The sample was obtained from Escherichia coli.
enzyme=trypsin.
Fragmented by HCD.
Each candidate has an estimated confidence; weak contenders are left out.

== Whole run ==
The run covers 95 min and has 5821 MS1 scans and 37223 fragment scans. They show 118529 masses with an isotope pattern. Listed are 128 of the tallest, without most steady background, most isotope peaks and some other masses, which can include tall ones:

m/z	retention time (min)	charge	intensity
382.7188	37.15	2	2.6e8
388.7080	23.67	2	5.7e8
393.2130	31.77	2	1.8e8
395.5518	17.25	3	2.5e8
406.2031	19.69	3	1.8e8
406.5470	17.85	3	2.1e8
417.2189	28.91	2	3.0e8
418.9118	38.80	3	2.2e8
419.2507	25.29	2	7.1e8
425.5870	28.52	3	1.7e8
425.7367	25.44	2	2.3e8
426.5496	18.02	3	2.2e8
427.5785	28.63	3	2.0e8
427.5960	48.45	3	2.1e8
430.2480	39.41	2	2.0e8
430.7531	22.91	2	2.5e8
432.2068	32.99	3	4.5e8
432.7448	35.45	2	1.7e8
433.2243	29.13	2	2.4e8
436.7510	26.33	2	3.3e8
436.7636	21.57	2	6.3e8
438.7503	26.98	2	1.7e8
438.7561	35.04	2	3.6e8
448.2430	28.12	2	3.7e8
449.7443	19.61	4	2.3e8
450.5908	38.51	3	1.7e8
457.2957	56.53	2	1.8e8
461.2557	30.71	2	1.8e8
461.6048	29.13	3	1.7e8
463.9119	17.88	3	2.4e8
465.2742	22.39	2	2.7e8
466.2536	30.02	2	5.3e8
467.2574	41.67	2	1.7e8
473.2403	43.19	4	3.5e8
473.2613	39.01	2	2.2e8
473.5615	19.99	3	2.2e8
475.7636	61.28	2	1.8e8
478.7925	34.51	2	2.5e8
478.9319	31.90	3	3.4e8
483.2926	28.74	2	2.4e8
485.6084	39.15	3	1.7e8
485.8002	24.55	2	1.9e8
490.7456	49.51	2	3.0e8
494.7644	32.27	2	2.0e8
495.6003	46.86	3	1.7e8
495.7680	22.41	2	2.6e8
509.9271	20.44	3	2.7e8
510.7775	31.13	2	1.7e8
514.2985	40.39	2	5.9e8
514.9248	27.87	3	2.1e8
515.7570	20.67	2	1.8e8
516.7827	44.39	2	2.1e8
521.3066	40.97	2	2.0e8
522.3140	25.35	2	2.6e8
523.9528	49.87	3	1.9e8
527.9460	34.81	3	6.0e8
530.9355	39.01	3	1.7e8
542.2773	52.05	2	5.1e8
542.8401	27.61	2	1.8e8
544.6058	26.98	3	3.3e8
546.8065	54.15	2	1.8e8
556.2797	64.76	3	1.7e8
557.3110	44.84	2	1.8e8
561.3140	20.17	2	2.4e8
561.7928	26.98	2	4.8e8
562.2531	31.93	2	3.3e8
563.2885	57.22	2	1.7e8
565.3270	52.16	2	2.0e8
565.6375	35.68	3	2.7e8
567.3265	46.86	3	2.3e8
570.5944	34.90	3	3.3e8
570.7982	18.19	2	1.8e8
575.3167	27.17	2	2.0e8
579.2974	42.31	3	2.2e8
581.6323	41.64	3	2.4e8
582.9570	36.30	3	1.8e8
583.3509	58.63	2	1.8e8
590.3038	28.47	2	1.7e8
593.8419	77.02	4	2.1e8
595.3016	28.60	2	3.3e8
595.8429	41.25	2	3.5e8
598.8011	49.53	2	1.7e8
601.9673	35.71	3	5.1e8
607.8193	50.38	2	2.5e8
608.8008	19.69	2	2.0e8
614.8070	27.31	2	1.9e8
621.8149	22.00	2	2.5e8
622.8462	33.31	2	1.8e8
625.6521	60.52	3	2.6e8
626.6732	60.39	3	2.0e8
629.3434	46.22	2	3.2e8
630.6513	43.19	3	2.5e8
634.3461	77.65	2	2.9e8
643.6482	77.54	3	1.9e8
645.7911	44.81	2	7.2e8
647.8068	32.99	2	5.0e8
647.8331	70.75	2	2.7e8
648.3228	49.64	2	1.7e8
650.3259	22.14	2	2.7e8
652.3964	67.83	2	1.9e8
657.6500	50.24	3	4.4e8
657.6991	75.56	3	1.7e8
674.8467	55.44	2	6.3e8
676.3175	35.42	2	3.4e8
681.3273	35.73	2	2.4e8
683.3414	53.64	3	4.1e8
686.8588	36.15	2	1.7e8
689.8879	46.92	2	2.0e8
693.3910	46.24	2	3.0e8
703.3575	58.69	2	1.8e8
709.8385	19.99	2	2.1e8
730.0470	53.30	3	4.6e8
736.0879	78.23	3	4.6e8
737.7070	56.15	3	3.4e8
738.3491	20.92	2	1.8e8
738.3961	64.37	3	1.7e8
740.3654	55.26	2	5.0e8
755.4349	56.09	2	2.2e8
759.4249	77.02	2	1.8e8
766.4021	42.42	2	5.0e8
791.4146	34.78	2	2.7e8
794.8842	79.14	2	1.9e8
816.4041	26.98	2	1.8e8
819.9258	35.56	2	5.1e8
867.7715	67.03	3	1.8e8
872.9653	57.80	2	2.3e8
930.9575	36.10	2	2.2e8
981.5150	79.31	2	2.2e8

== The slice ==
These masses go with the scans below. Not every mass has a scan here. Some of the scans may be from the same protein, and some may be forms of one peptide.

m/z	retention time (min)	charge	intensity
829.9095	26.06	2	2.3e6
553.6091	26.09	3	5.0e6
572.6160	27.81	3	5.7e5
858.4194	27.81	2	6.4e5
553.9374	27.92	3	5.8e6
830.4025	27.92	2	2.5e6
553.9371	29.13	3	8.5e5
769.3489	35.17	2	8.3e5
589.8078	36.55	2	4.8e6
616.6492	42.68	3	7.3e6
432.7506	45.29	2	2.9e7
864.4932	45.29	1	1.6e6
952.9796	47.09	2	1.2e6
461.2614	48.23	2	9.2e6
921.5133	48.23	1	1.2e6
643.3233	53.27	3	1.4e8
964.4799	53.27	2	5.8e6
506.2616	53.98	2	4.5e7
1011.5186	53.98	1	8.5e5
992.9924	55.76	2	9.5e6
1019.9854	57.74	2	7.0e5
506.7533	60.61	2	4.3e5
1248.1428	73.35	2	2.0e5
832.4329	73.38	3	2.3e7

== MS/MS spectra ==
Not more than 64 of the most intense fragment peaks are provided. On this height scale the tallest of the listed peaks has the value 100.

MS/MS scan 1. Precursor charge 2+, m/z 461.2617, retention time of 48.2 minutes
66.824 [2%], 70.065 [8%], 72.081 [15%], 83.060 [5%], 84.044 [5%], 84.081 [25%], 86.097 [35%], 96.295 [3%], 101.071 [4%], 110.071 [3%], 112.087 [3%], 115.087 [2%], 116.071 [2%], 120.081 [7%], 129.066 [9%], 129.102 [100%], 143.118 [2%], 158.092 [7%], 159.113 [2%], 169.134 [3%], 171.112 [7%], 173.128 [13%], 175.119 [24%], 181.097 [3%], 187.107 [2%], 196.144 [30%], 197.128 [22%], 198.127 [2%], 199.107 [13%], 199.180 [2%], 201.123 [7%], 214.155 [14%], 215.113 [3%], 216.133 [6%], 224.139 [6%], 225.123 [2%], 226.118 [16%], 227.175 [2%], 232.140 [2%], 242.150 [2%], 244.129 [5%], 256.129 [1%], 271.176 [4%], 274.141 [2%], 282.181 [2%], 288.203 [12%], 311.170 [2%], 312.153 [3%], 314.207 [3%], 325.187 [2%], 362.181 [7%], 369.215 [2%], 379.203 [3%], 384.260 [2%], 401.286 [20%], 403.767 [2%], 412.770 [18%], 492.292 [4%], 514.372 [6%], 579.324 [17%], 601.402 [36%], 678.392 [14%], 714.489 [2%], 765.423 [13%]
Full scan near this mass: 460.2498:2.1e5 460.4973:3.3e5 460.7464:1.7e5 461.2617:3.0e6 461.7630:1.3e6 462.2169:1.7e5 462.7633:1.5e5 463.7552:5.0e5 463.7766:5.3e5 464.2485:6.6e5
Explained peaks: y(1) at 175.119, y(2) at 232.140, y(4) at 492.292, y(5) at 579.324, y(6) at 678.392, y(7) at 765.423, b(2) at 244.129, y(1)-NH3 at 158.092, y(2)-NH3 at 215.113, y(3)-NH3 at 362.181, b(2)-H2O at 226.118, b(3)-H2O at 325.187, a(1) at 129.102, a(2) at 216.133, internal-SV-CO at 159.113, internal-SI-CO at 173.128, internal-SV at 187.107, internal-SI at 201.123, internal-SVS-H2O at 256.129, internal-SVS at 274.141, immonium V at 72.081, immonium L/I at 86.097, immonium R-NH3 at 112.087, immonium F at 120.081
Hits: {"[+57.0215]-VSVSIFGR": 0.90}
Protein: Transcription termination/antitermination protein NusG (nusG, P0AFG1)

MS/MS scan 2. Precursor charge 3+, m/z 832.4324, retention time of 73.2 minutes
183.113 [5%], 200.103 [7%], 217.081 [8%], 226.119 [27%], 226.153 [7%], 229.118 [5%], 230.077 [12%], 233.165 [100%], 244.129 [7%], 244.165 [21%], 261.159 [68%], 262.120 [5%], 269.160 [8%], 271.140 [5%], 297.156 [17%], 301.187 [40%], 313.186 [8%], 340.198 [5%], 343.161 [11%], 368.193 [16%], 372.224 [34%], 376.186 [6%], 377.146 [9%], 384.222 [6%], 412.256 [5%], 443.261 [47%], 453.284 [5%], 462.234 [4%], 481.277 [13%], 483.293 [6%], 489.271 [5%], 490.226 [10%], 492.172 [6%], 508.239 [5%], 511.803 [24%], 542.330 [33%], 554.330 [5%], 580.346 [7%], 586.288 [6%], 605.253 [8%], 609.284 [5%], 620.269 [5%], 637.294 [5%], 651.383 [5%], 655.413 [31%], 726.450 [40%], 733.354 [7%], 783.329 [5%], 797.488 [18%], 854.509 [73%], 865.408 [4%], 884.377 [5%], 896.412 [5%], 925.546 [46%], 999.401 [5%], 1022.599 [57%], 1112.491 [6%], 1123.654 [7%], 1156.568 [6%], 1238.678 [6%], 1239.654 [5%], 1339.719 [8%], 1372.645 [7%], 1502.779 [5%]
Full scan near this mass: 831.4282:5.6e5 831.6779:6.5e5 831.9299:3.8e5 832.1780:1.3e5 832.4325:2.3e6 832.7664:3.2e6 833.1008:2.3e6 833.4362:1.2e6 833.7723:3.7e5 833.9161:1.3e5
Explained peaks: y(2) at 244.165, y(3) at 301.187, y(4) at 372.224, y(5) at 443.261, y(6) at 542.330, y(7) at 655.413, y(8) at 726.450, y(9) at 797.488, y(10) at 854.509, y(11) at 925.546, y(12) at 1022.599, y(12)++ at 511.803, y(13) at 1123.654, y(14) at 1238.678, y(15) at 1339.719, y(16) at 1502.779, b(2) at 261.159, b(4) at 489.271, b(7) at 865.408, b(9) at 1156.568, b(11) at 1372.645, y(2)-H2O at 226.153, b(5)-NH3 at 586.288, b(6)-NH3 at 733.354, a(2) at 233.165, internal-AGA at 200.103, internal-TD at 217.081, internal-PAG at 226.119, internal-ID at 229.118, internal-DN at 230.077, internal-DK at 244.129, internal-NF at 262.120, internal-AGAA at 271.140, internal-PAGA at 297.156, internal-GAAL at 313.186, internal-IDN at 343.161, internal-PAGAA at 368.193, internal-FID at 376.186, internal-DNF at 377.146, internal-PAGAAL at 481.277, internal-FIDN at 490.226, internal-DNFD at 492.172, internal-DKYT at 508.239
Hits: {"LFIDNFDKYTDTPAGAALVAAGPK": 0.99}
Protein: Phosphoenolpyruvate carboxykinase (ATP) (pckA, P22259)

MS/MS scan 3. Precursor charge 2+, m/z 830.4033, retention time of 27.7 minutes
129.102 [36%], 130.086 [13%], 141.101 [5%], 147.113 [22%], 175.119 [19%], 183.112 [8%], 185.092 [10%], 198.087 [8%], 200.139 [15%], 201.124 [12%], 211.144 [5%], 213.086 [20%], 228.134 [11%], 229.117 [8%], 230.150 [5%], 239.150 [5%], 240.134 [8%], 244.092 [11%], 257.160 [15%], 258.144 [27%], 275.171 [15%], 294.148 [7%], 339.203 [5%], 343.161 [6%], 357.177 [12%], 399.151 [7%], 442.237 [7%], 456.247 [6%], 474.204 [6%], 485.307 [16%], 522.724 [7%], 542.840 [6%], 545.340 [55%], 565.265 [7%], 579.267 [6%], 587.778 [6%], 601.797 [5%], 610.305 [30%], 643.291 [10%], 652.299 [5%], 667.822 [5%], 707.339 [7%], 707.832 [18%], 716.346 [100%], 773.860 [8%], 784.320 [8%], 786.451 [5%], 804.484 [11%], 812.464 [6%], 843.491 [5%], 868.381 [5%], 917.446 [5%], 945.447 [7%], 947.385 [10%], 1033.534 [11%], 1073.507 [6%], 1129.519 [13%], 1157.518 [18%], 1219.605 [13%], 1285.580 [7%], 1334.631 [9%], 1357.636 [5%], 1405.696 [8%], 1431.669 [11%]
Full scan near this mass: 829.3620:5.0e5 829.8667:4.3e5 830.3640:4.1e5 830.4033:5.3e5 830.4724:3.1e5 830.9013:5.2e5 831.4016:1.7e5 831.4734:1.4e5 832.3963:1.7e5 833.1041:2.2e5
Explained peaks: y(1) at 147.113, y(2) at 275.171, y(4) at 485.307, y(8) at 1033.534, y(10) at 1219.605, y(10)++ at 610.305, y(11) at 1334.631, y(11)++ at 667.822, y(12) at 1431.669, y(12)++ at 716.346, y(13)++ at 773.860, b(2) at 229.117, y(1)-H2O at 129.102, y(1)-NH3 at 130.086, y(2)-H2O at 257.160, y(2)-NH3 at 258.144, y(10)-NH3++ at 601.797, y(12)-H2O++ at 707.339, y(12)-NH3++ at 707.832, a(2) at 201.124, internal-DP-CO at 185.092, internal-PL at 211.144, internal-DP at 213.086, internal-EN at 244.092, internal-PLQ at 339.203, internal-PN[+0.9840]GE at 399.151
Hits: {"IDPN[+0.9840]GENDRYPLQK": 0.99}
Protein: NADH-quinone oxidoreductase subunit B (nuoB, P0AFC9)

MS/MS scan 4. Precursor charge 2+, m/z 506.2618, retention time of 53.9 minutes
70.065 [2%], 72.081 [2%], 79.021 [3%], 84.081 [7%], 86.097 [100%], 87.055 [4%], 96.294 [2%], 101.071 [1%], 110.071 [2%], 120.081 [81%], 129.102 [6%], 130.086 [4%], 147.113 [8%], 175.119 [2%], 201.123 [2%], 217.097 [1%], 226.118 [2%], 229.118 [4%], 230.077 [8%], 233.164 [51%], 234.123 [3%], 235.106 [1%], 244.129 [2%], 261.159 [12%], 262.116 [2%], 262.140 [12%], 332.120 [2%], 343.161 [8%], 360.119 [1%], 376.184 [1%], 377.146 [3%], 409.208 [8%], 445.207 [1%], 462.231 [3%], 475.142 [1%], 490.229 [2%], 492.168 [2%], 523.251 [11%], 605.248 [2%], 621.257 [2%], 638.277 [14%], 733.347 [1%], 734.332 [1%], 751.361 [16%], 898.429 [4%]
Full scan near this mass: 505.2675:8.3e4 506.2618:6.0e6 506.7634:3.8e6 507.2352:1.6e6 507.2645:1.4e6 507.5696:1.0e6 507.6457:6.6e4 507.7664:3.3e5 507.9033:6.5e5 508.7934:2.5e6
Explained peaks: y(1) at 147.113, y(2) at 262.140, y(3) at 409.208, y(4) at 523.251, y(5) at 638.277, y(6) at 751.361, y(6)++ at 376.184, y(7) at 898.429, b(2) at 261.159, y(1)-H2O at 129.102, y(1)-NH3 at 130.086, y(2)-H2O at 244.129, y(6)-NH3 at 734.332, a(2) at 233.164, internal-ID-CO at 201.123, internal-ID at 229.118, internal-DN at 230.077, internal-NF-CO at 234.123, internal-NF at 262.116, internal-IDN at 343.161, internal-DNF at 377.146, internal-FIDN at 490.229, immonium K-NH3 at 84.081, immonium L/I at 86.097, immonium N at 87.055, immonium F at 120.081
Hits: {"LFIDNFDK": 0.99}
Protein: Phosphoenolpyruvate carboxykinase (ATP) (pckA, P22259)

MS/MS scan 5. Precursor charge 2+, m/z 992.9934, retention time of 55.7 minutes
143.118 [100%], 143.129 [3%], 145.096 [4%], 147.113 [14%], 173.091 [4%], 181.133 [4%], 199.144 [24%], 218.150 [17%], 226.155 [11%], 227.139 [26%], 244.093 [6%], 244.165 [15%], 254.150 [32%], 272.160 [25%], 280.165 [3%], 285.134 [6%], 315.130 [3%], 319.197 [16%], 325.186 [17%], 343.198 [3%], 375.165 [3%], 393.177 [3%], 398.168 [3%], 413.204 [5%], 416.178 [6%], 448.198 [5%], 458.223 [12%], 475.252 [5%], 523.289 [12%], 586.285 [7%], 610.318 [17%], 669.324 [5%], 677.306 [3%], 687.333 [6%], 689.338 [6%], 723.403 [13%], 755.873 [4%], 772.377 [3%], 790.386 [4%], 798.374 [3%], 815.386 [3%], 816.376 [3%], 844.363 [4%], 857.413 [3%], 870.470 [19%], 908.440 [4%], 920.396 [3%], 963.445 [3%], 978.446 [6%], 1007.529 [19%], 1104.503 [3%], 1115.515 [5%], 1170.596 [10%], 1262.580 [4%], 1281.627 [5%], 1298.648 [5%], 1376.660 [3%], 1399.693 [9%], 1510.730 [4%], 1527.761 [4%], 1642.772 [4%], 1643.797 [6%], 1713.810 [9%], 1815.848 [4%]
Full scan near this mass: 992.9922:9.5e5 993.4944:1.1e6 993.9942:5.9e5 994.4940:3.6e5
Explained peaks: y(1) at 147.113, y(2) at 218.150, y(3) at 319.197, y(5) at 523.289, y(6) at 610.318, y(7) at 723.403, y(8) at 870.470, y(9) at 1007.529, y(10) at 1170.596, y(11) at 1298.648, y(12) at 1399.693, y(13) at 1527.761, y(14) at 1642.772, y(15) at 1713.810, y(15)++ at 857.413, b(2) at 272.160, b(3) at 343.198, b(4) at 458.223, b(5) at 586.285, b(6) at 687.333, b(7) at 815.386, b(8) at 978.446, b(9) at 1115.515, b(10) at 1262.580, y(11)-NH3 at 1281.627, y(13)-NH3 at 1510.730, y(13)-NH3++ at 755.873, b(2)-H2O at 254.150, b(3)-H2O at 325.186, b(6)-H2O at 669.324, a(1) at 143.118, a(2) at 244.165, internal-TA-CO at 145.096, internal-TA at 173.091, internal-DQ at 244.093, internal-HF at 285.134, internal-ADQ at 315.130, internal-TQY-H2O at 375.165, internal-TQY at 393.177, internal-TADQ at 416.178, internal-YHF at 448.198
Hits: {"[+57.0215]-LTADQTQYHFLSGFTAK": 0.70}
Protein: Phosphoenolpyruvate carboxykinase (ATP) (pckA, P22259), if the peptide is right

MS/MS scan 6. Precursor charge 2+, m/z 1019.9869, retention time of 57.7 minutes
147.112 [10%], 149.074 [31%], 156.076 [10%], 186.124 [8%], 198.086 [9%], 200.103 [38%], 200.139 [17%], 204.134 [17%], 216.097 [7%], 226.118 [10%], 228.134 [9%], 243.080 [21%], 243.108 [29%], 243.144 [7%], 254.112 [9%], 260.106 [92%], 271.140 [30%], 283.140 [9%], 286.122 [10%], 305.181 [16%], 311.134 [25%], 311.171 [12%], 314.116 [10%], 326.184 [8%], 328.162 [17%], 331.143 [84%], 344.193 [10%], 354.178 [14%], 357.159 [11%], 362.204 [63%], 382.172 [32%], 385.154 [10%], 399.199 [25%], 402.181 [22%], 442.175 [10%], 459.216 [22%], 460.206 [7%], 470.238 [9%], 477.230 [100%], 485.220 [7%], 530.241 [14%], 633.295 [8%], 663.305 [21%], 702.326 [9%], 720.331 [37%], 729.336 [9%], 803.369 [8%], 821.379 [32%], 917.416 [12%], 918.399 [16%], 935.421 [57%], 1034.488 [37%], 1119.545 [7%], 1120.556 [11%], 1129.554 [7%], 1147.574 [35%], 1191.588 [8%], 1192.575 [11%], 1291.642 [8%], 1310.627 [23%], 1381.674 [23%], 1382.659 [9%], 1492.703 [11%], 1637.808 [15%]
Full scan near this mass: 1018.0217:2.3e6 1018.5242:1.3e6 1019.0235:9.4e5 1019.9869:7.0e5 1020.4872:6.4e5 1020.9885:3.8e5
Explained peaks: y(1) at 147.112, y(2) at 204.134, y(3) at 305.181, y(4) at 362.204, y(5) at 477.230, y(6) at 663.305, y(7) at 720.331, y(8) at 821.379, y(9) at 935.421, y(10) at 1034.488, y(11) at 1147.574, y(12) at 1310.627, y(13) at 1381.674, b(2) at 260.106, b(3) at 331.143, b(4) at 402.181, b(6) at 530.241, b(8) at 729.336, y(2)-H2O at 186.124, y(4)-H2O at 344.193, y(5)-H2O at 459.216, y(5)-NH3 at 460.206, y(7)-H2O at 702.326, y(8)-H2O at 803.369, y(9)-H2O at 917.416, y(9)-NH3 at 918.399, y(11)-H2O at 1129.554, y(14)-NH3 at 1492.703, b(2)-NH3 at 243.080, b(3)-NH3 at 314.116, b(4)-NH3 at 385.154, b(5)-NH3 at 442.175, internal-NT-H2O at 198.086, internal-QA at 200.103, internal-NT at 216.097, internal-QAA at 271.140, internal-QAAG at 328.162
Hits: {"MQAAGAQAYLVNTGWN[+0.9840]GTGK": 0.99}
Protein: Phosphoenolpyruvate carboxykinase (ATP) (pckA, P22259)

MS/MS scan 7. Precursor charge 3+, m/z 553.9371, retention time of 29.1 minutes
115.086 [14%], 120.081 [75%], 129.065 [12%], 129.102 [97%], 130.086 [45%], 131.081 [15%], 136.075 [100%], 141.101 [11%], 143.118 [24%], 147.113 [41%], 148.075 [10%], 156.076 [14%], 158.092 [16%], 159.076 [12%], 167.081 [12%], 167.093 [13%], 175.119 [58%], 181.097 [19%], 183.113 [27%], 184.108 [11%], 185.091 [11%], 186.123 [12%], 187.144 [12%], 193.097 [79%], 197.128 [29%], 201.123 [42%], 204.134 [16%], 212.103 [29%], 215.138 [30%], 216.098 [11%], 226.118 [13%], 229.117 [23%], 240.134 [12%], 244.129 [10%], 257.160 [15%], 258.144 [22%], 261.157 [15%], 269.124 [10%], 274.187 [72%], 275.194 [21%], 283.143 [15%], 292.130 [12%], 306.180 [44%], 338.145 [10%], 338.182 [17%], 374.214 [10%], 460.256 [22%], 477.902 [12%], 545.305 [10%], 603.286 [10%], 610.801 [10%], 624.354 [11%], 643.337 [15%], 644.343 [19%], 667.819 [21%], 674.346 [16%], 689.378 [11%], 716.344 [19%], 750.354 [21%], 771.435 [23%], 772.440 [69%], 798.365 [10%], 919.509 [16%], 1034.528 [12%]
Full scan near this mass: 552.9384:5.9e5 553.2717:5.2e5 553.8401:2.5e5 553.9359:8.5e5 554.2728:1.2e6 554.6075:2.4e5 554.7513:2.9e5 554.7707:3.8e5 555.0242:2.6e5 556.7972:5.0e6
The same neutral mass as scan 3, at another charge. A modification may sit on another residue here, which would move the fragments between the two sites. Recurring here: that scan's b(2), y(1), y(11)++ and y(12)++.
Explained peaks: y(1) at 147.113, y(7) at 919.509, y(7)++ at 460.256, y(8) at 1034.528, y(10)++ at 610.801, y(11)++ at 667.819, y(12)++ at 716.344, y(12)+++ at 477.902, b(2) at 229.117, y(1)-H2O at 129.102, y(1)-NH3 at 130.086, y(2)-H2O at 257.160, y(2)-NH3 at 258.144, a(2) at 201.123, internal-PNG at 269.124, immonium Y at 136.075
Hits: {"IDPNGEN[+0.9840]DRYPLQK": 0.90}
Protein: NADH-quinone oxidoreductase subunit B (nuoB, P0AFC9)

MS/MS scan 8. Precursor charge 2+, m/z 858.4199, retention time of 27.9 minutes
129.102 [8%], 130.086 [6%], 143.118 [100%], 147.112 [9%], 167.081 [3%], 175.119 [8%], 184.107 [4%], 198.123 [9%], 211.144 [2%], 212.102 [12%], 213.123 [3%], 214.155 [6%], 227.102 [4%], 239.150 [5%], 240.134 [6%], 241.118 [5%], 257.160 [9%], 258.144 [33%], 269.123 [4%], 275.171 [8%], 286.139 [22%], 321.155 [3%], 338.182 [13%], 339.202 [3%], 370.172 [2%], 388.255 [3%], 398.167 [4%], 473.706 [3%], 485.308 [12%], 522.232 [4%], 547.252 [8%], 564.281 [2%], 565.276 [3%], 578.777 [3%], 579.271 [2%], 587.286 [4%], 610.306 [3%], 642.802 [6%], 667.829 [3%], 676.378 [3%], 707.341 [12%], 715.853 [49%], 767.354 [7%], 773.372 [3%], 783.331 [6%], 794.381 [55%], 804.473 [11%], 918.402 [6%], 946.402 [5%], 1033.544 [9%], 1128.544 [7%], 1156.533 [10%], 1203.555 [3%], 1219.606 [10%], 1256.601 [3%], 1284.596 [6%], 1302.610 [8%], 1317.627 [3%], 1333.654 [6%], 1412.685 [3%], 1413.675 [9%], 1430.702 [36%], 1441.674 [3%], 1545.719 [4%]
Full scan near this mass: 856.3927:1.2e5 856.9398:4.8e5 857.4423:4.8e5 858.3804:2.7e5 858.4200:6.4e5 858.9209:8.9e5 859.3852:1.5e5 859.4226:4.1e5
Against scan 3, this peptide measures about 56.03 Da heavier. Shared peaks include scan 3's y(1), y(2), y(4), y(8), y(10) and y(10)++.
Explained peaks: y(1) at 147.112, y(2) at 275.171, y(3) at 388.255, y(4) at 485.308, y(6) at 804.473, y(8) at 1033.544, y(10) at 1219.606, y(10)++ at 610.306, y(11) at 1333.654, y(12) at 1430.702, y(12)++ at 715.853, y(13) at 1545.719, y(13)++ at 773.372, b(2) at 286.139, b(12) at 1441.674, y(1)-H2O at 129.102, y(1)-NH3 at 130.086, y(2)-H2O at 257.160, y(12)-H2O at 1412.685, y(12)-NH3 at 1413.675, y(12)-NH3++ at 707.341, a(1) at 143.118, a(2) at 258.144, internal-PN-CO at 184.107, internal-PL at 211.144, internal-PN at 212.102, internal-PNG at 269.123, internal-PLQ at 339.202, internal-PNGE at 398.167
Hits: {"[+57.0215]-IDPNGENDRYPLQK": 0.90}
Protein: NADH-quinone oxidoreductase subunit B (nuoB, P0AFC9)

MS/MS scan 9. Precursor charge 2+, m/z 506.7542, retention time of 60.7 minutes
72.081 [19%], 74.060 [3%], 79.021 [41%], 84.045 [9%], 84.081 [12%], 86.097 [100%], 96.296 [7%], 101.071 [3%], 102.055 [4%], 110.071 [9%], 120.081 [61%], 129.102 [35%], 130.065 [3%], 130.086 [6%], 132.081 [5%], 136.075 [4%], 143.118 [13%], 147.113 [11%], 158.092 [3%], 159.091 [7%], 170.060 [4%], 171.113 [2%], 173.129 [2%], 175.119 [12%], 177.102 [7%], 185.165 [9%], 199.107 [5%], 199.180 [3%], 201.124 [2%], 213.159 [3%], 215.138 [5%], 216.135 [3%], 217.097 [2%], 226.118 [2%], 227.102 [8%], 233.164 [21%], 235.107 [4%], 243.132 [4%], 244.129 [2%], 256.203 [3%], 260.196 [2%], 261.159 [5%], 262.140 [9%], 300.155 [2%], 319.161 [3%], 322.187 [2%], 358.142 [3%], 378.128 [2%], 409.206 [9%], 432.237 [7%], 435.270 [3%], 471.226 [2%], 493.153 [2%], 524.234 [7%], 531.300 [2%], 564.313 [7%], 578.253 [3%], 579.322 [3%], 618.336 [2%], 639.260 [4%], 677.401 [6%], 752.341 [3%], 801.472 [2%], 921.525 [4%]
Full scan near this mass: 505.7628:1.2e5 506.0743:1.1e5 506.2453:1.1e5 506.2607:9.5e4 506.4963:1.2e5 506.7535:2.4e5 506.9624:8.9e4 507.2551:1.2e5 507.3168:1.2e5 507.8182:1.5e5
Compared with scan 4, the neutral mass is about 0.98 Da heavier. The peaks in common include that scan's b(2), y(1), y(2) and y(3). Shifted by that mass: scan 4's y(4) to 524.234, y(5) to 639.260, y(6) to 752.341.
Explained peaks: y(1) at 147.113, y(2) at 262.140, y(3) at 409.206, y(4) at 524.234, y(5) at 639.260, y(6) at 752.341, b(2) at 261.159, y(1)-H2O at 129.102, y(1)-NH3 at 130.086, y(2)-H2O at 244.129, a(2) at 233.164, internal-DN[+0.9840]F at 378.128, internal-DN[+0.9840]FD at 493.153, immonium K-NH3 at 84.081, immonium L/I at 86.097, immonium F at 120.081
Hits: {"LFIDN[+0.9840]FDK": 0.90}
Protein: Phosphoenolpyruvate carboxykinase (ATP) (pckA, P22259)

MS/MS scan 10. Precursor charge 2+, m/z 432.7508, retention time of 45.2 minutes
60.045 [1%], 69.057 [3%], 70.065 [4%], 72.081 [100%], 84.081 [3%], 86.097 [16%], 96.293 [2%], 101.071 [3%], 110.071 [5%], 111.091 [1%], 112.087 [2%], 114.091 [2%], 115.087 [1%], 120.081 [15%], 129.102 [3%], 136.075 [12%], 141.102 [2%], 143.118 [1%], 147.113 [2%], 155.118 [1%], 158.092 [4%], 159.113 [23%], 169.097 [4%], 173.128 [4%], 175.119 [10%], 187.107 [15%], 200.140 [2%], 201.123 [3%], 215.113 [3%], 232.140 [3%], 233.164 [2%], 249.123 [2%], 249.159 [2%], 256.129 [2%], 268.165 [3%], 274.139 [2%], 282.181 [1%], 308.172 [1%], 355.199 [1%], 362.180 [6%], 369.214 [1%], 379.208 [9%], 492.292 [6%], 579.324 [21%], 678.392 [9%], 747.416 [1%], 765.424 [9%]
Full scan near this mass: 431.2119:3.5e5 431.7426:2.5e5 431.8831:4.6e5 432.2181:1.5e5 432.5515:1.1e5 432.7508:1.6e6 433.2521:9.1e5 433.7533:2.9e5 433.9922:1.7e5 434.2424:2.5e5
Relative to scan 1, this peptide measures about 57.02 Da lighter. The peaks in common include scan 1's y(1), y(2), y(4), y(5), y(6) and y(7). Moved by the same mass: that scan's b(2) to 187.107.
Explained peaks: y(1) at 175.119, y(2) at 232.140, y(3) at 379.208, y(4) at 492.292, y(5) at 579.324, y(6) at 678.392, y(7) at 765.424, b(2) at 187.107, y(1)-NH3 at 158.092, y(2)-NH3 at 215.113, y(3)-NH3 at 362.180, y(7)-H2O at 747.416, b(2)-H2O at 169.097, b(3)-H2O at 268.165, b(4)-H2O at 355.199, a(2) at 159.113, internal-SI-CO at 173.128, internal-SI at 201.123, internal-SVS-H2O at 256.129, internal-SVS at 274.139, immonium S at 60.045, immonium V at 72.081, immonium L/I at 86.097, immonium R-NH3 at 112.087, immonium F at 120.081
Hits: {"VSVSIFGR": 0.99}
Protein: Transcription termination/antitermination protein NusG (nusG, P0AFG1)

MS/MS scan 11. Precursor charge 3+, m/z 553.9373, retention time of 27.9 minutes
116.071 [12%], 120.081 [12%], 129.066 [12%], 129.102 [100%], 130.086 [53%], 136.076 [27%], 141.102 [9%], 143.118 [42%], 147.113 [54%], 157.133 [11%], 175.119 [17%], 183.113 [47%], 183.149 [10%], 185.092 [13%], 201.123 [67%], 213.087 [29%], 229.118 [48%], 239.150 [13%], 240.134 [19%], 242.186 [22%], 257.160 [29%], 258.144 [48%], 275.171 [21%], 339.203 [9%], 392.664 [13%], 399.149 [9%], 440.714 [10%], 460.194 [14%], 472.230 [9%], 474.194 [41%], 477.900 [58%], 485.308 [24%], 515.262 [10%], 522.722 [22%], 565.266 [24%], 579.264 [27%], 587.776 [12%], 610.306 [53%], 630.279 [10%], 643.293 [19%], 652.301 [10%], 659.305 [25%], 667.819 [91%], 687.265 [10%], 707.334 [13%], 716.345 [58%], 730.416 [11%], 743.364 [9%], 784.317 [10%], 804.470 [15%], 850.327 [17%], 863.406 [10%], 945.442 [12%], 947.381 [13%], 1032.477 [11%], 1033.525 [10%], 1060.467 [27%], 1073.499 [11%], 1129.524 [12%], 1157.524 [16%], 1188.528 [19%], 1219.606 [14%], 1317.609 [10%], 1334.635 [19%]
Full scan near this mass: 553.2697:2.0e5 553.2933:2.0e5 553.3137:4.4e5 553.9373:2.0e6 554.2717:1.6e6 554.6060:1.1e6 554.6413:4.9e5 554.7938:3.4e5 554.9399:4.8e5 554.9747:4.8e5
The same precursor as scan 7. A modification may sit on another residue here, which would move the fragments between the two sites. Recurring here: that scan's b(2), y(1), y(11)++, y(12)++ and y(12)+++.
Explained peaks: y(1) at 147.113, y(2) at 275.171, y(4) at 485.308, y(6) at 804.470, y(10) at 1219.606, y(10)++ at 610.306, y(11) at 1334.635, y(11)++ at 667.819, y(12)++ at 716.345, y(12)+++ at 477.900, b(2) at 229.118, y(1)-H2O at 129.102, y(1)-NH3 at 130.086, y(2)-H2O at 257.160, y(2)-NH3 at 258.144, y(11)-NH3 at 1317.609, y(11)-NH3++ at 659.305, y(12)-H2O++ at 707.334, a(2) at 201.123, internal-DP-CO at 185.092, internal-DP at 213.087, internal-PLQ at 339.203, internal-PN[+0.9840]GE at 399.149, immonium Y at 136.076
Hits: {"IDPN[+0.9840]GENDRYPLQK": 0.99}
Protein: NADH-quinone oxidoreductase subunit B (nuoB, P0AFC9)

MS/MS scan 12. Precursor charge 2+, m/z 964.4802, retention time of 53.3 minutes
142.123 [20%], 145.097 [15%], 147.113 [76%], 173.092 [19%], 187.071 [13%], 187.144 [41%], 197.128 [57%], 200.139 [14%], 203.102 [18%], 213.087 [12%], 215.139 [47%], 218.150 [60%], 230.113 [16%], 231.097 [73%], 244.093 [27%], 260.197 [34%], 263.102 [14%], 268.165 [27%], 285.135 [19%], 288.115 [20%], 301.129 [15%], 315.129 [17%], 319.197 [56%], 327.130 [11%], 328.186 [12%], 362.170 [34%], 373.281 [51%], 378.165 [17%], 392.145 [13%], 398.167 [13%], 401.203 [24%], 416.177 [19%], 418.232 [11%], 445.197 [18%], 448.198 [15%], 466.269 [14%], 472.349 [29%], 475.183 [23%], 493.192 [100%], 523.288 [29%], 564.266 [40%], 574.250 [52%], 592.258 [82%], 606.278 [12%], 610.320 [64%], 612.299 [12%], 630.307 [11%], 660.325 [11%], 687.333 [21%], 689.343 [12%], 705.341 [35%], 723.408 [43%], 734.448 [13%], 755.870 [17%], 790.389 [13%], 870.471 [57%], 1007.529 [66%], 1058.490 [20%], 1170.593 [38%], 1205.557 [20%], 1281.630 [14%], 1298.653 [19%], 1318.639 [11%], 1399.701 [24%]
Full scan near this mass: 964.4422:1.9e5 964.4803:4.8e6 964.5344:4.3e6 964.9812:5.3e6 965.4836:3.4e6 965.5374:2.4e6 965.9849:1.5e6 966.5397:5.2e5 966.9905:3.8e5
Explained peaks: y(1) at 147.113, y(2) at 218.150, y(3) at 319.197, y(4) at 466.269, y(5) at 523.288, y(6) at 610.320, y(7) at 723.408, y(8) at 870.471, y(9) at 1007.529, y(10) at 1170.593, y(11) at 1298.653, y(12) at 1399.701, b(2) at 215.139, b(4) at 401.203, b(6) at 630.307, b(9) at 1058.490, b(10) at 1205.557, b(11) at 1318.639, y(2)-H2O at 200.139, y(11)-NH3 at 1281.630, y(13)-NH3++ at 755.870, b(2)-H2O at 197.128, b(3)-H2O at 268.165, b(6)-H2O at 612.299, a(2) at 187.144, internal-TA-CO at 145.097, internal-TA at 173.092, internal-AD at 187.071, internal-QT at 230.113, internal-DQ at 244.093, internal-HF at 285.135, internal-YH at 301.129, internal-ADQ at 315.129, internal-TADQ at 416.177, internal-YHF at 448.198
Hits: {"LTADQTQYHFLSGFTAK": 0.99}
Protein: Phosphoenolpyruvate carboxykinase (ATP) (pckA, P22259)

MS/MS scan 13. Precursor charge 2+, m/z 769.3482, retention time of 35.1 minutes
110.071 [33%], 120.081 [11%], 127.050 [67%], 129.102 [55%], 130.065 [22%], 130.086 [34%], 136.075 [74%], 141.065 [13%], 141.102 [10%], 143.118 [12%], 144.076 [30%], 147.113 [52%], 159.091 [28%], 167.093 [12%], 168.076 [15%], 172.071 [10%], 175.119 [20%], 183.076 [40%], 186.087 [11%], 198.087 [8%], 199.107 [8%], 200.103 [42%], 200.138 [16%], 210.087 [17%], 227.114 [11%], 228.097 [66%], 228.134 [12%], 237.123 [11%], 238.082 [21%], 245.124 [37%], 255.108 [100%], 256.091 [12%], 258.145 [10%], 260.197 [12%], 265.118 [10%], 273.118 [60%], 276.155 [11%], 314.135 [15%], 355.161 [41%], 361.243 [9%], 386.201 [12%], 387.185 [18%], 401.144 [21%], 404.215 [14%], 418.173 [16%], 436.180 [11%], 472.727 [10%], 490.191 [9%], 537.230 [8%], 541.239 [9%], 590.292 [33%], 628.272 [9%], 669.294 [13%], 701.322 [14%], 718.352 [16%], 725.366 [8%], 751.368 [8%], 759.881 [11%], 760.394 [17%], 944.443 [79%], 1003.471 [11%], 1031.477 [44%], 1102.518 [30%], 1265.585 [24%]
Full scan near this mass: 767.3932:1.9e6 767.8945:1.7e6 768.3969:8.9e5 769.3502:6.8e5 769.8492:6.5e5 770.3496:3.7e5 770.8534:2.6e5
Explained peaks: y(1) at 147.113, y(2) at 276.155, y(3) at 404.215, y(4) at 590.292, y(5) at 718.352, y(7) at 944.443, y(7)++ at 472.727, y(8) at 1031.477, y(9) at 1102.518, y(10) at 1265.585, b(1) at 172.071, b(2) at 273.118, b(3) at 436.180, y(1)-H2O at 129.102, y(1)-NH3 at 130.086, y(2)-H2O at 258.145, y(3)-H2O at 386.201, y(3)-NH3 at 387.185, y(5)-NH3 at 701.322, b(2)-H2O at 255.108, b(2)-NH3 at 256.091, b(3)-H2O at 418.173, b(4)-NH3 at 490.191, a(1) at 144.076, a(2) at 245.124, internal-TY-CO at 237.123, internal-TY at 265.118, internal-SPE at 314.135, internal-PEQ at 355.161, internal-PEQW at 541.239, internal-PEQWQ at 669.294, immonium Y at 136.075, immonium W at 159.091
Hits: {"[+57.0215]-NTYASPEQWQEK": 0.80}
Protein: Phosphoenolpyruvate carboxykinase (ATP) (pckA, P22259), if the peptide is right

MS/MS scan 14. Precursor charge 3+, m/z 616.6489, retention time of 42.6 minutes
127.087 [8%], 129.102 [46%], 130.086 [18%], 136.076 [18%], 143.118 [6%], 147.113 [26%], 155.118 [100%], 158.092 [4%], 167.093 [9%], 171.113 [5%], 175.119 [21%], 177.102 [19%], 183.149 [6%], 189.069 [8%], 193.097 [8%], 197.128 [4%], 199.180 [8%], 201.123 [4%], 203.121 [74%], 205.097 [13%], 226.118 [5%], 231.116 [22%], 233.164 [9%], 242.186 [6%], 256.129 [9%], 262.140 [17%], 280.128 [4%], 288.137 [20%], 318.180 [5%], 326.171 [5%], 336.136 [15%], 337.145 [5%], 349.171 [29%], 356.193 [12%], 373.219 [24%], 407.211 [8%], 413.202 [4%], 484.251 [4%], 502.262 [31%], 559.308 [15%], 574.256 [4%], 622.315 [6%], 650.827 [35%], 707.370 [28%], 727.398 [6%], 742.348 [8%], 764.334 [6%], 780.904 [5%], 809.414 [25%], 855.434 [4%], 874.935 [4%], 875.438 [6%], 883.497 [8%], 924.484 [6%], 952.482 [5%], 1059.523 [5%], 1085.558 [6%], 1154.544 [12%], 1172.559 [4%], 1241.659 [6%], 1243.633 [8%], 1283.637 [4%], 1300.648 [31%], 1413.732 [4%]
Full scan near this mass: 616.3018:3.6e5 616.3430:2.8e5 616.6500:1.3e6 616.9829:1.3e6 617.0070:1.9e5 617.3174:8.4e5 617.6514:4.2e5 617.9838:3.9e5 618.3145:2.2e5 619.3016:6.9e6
Explained peaks: y(1) at 147.113, y(2) at 262.140, y(3) at 349.171, y(5) at 559.308, y(7) at 727.398, y(8) at 883.497, y(10) at 1085.558, y(12) at 1243.633, y(12)++ at 622.315, y(13) at 1300.648, y(13)++ at 650.827, y(14) at 1413.732, y(14)++ at 707.370, y(15)++ at 780.904, y(16)++ at 809.414, y(17)++ at 874.935, b(2) at 231.116, b(3) at 288.137, y(1)-H2O at 129.102, y(1)-NH3 at 130.086, a(2) at 203.121, internal-IG-CO at 143.118, internal-IG at 171.113, internal-GF-CO at 177.102, internal-MG at 189.069, internal-IS at 201.123, internal-GF at 205.097, internal-GFI at 318.180, internal-MGF at 336.136, internal-PISD at 413.202, y(17)++ isotope at 875.438
Hits: {"VMGFIGGTSDRPAPISDK": 0.99}
Protein: Transcription termination/antitermination protein NusG (nusG, P0AFG1)

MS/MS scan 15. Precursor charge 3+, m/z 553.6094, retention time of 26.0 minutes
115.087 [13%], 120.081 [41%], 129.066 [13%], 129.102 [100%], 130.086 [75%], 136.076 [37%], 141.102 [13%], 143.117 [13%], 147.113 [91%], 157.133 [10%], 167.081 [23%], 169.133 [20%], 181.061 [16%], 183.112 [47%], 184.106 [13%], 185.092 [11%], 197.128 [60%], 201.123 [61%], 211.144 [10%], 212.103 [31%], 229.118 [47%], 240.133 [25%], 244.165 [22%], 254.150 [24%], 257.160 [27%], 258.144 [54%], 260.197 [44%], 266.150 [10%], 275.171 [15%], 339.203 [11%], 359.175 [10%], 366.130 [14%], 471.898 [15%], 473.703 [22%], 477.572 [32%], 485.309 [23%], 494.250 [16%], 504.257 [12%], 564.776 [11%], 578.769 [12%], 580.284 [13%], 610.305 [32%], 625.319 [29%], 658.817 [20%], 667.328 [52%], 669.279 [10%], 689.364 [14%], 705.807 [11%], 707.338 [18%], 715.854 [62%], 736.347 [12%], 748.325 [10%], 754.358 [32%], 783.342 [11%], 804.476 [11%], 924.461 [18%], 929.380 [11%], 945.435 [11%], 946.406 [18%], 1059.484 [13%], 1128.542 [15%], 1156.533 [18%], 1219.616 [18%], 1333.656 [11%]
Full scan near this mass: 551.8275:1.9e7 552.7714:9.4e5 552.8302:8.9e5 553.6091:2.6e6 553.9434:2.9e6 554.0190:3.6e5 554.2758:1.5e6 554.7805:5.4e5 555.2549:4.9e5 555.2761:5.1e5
Relative to scan 8, the neutral mass is about 57.02 Da lighter. Shared peaks include that scan's y(1), y(2), y(4), y(6), y(10), y(10)++, y(11) and y(12)++. Moved by the same mass: scan 8's b(2) to 229.118.
Explained peaks: y(1) at 147.113, y(2) at 275.171, y(4) at 485.309, y(6) at 804.476, y(10) at 1219.616, y(10)++ at 610.305, y(11) at 1333.656, y(11)++ at 667.328, y(12)++ at 715.854, y(12)+++ at 477.572, b(2) at 229.118, y(1)-H2O at 129.102, y(1)-NH3 at 130.086, y(2)-H2O at 257.160, y(2)-NH3 at 258.144, y(11)-NH3++ at 658.817, y(12)-NH3++ at 707.338, a(2) at 201.123, internal-PLQ at 339.203, immonium Y at 136.076
Hits: {"IDPNGENDRYPLQK": 0.99}
Protein: NADH-quinone oxidoreductase subunit B (nuoB, P0AFC9)

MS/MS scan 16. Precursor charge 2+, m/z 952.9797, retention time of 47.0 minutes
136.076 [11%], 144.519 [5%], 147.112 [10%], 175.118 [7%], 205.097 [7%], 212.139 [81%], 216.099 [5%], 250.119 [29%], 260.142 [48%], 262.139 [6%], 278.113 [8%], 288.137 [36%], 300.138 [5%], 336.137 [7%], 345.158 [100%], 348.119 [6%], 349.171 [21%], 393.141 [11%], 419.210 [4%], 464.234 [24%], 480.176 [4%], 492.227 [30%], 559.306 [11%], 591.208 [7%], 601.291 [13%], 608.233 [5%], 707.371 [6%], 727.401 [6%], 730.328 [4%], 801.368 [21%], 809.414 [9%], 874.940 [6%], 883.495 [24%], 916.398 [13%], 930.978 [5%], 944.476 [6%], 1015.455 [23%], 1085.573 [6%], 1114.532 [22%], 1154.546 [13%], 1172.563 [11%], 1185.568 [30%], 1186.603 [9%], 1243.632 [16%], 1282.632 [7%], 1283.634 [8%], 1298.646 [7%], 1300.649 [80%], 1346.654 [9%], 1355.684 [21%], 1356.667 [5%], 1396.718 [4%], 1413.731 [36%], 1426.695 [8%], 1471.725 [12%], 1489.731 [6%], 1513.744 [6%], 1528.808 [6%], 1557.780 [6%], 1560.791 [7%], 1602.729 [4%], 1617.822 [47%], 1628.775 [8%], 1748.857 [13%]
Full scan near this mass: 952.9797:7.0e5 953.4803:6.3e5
Compared with scan 14, this peptide measures about 57.02 Da heavier. Shared peaks include scan 14's y(7), y(8), y(12), y(13), y(14), y(14)++, y(16)++ and y(17)++. Shifted by that mass: that scan's b(2) to 288.137, b(3) to 345.158.
Explained peaks: y(1) at 147.112, y(2) at 262.139, y(3) at 349.171, y(5) at 559.306, y(7) at 727.401, y(8) at 883.495, y(11) at 1186.603, y(12) at 1243.632, y(13) at 1300.649, y(14) at 1413.731, y(14)++ at 707.371, y(15) at 1560.791, y(16) at 1617.822, y(16)++ at 809.414, y(17) at 1748.857, y(17)++ at 874.940, b(2) at 288.137, b(3) at 345.158, b(4) at 492.227, b(13) at 1346.654, y(13)-H2O at 1282.632, y(13)-NH3 at 1283.634, y(14)-NH3 at 1396.718, a(2) at 260.142, a(4) at 464.234, p-NH3++ at 944.476, internal-GF at 205.097, internal-GGT at 216.099, internal-MGF at 336.137
Hits: {"[+57.0215]-VMGFIGGTSDRPAPISDK": 0.85}
Protein: Transcription termination/antitermination protein NusG (nusG, P0AFG1)

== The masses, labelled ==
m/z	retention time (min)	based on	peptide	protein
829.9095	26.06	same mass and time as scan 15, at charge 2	IDPNGENDRYPLQK	nuoB
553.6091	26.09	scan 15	IDPNGENDRYPLQK	nuoB
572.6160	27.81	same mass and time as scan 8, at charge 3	[+57.0215]-IDPNGENDRYPLQK	nuoB
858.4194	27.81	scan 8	[+57.0215]-IDPNGENDRYPLQK	nuoB
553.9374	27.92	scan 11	IDPN[+0.9840]GENDRYPLQK	nuoB
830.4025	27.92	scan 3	IDPN[+0.9840]GENDRYPLQK	nuoB
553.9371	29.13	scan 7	IDPNGEN[+0.9840]DRYPLQK	nuoB
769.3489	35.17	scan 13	[+57.0215]-NTYASPEQWQEK (uncertain)	pckA, if the peptide is right
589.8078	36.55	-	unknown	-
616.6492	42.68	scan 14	VMGFIGGTSDRPAPISDK	nusG
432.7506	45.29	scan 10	VSVSIFGR	nusG
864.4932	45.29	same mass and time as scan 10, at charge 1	VSVSIFGR	nusG
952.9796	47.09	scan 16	[+57.0215]-VMGFIGGTSDRPAPISDK	nusG
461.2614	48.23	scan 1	[+57.0215]-VSVSIFGR	nusG
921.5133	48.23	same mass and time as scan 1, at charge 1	[+57.0215]-VSVSIFGR	nusG
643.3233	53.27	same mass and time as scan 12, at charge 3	LTADQTQYHFLSGFTAK	pckA
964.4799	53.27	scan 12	LTADQTQYHFLSGFTAK	pckA
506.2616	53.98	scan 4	LFIDNFDK	pckA
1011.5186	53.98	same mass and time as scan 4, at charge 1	LFIDNFDK	pckA
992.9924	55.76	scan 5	[+57.0215]-LTADQTQYHFLSGFTAK (uncertain)	pckA, if the peptide is right
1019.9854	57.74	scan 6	MQAAGAQAYLVNTGWN[+0.9840]GTGK	pckA
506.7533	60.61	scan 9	LFIDN[+0.9840]FDK	pckA
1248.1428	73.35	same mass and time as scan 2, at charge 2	LFIDNFDKYTDTPAGAALVAAGPK	pckA
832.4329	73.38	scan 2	LFIDNFDKYTDTPAGAALVAAGPK	pckA

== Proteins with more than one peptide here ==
- Scans 1, 10, 14 and 16: 2 peptides of Transcription termination/antitermination protein NusG (nusG, P0AFG1). These scans cover residues 89-106 and 160-167 of its 181 residues.
- Scans 2, 4, 6, 9 and 12: 4 peptides of Phosphoenolpyruvate carboxykinase (ATP) (pckA, P22259). These scans cover residues 374-390, 429-448 and 516-539 of its 540 residues. Scans 5 and 13 may belong here too.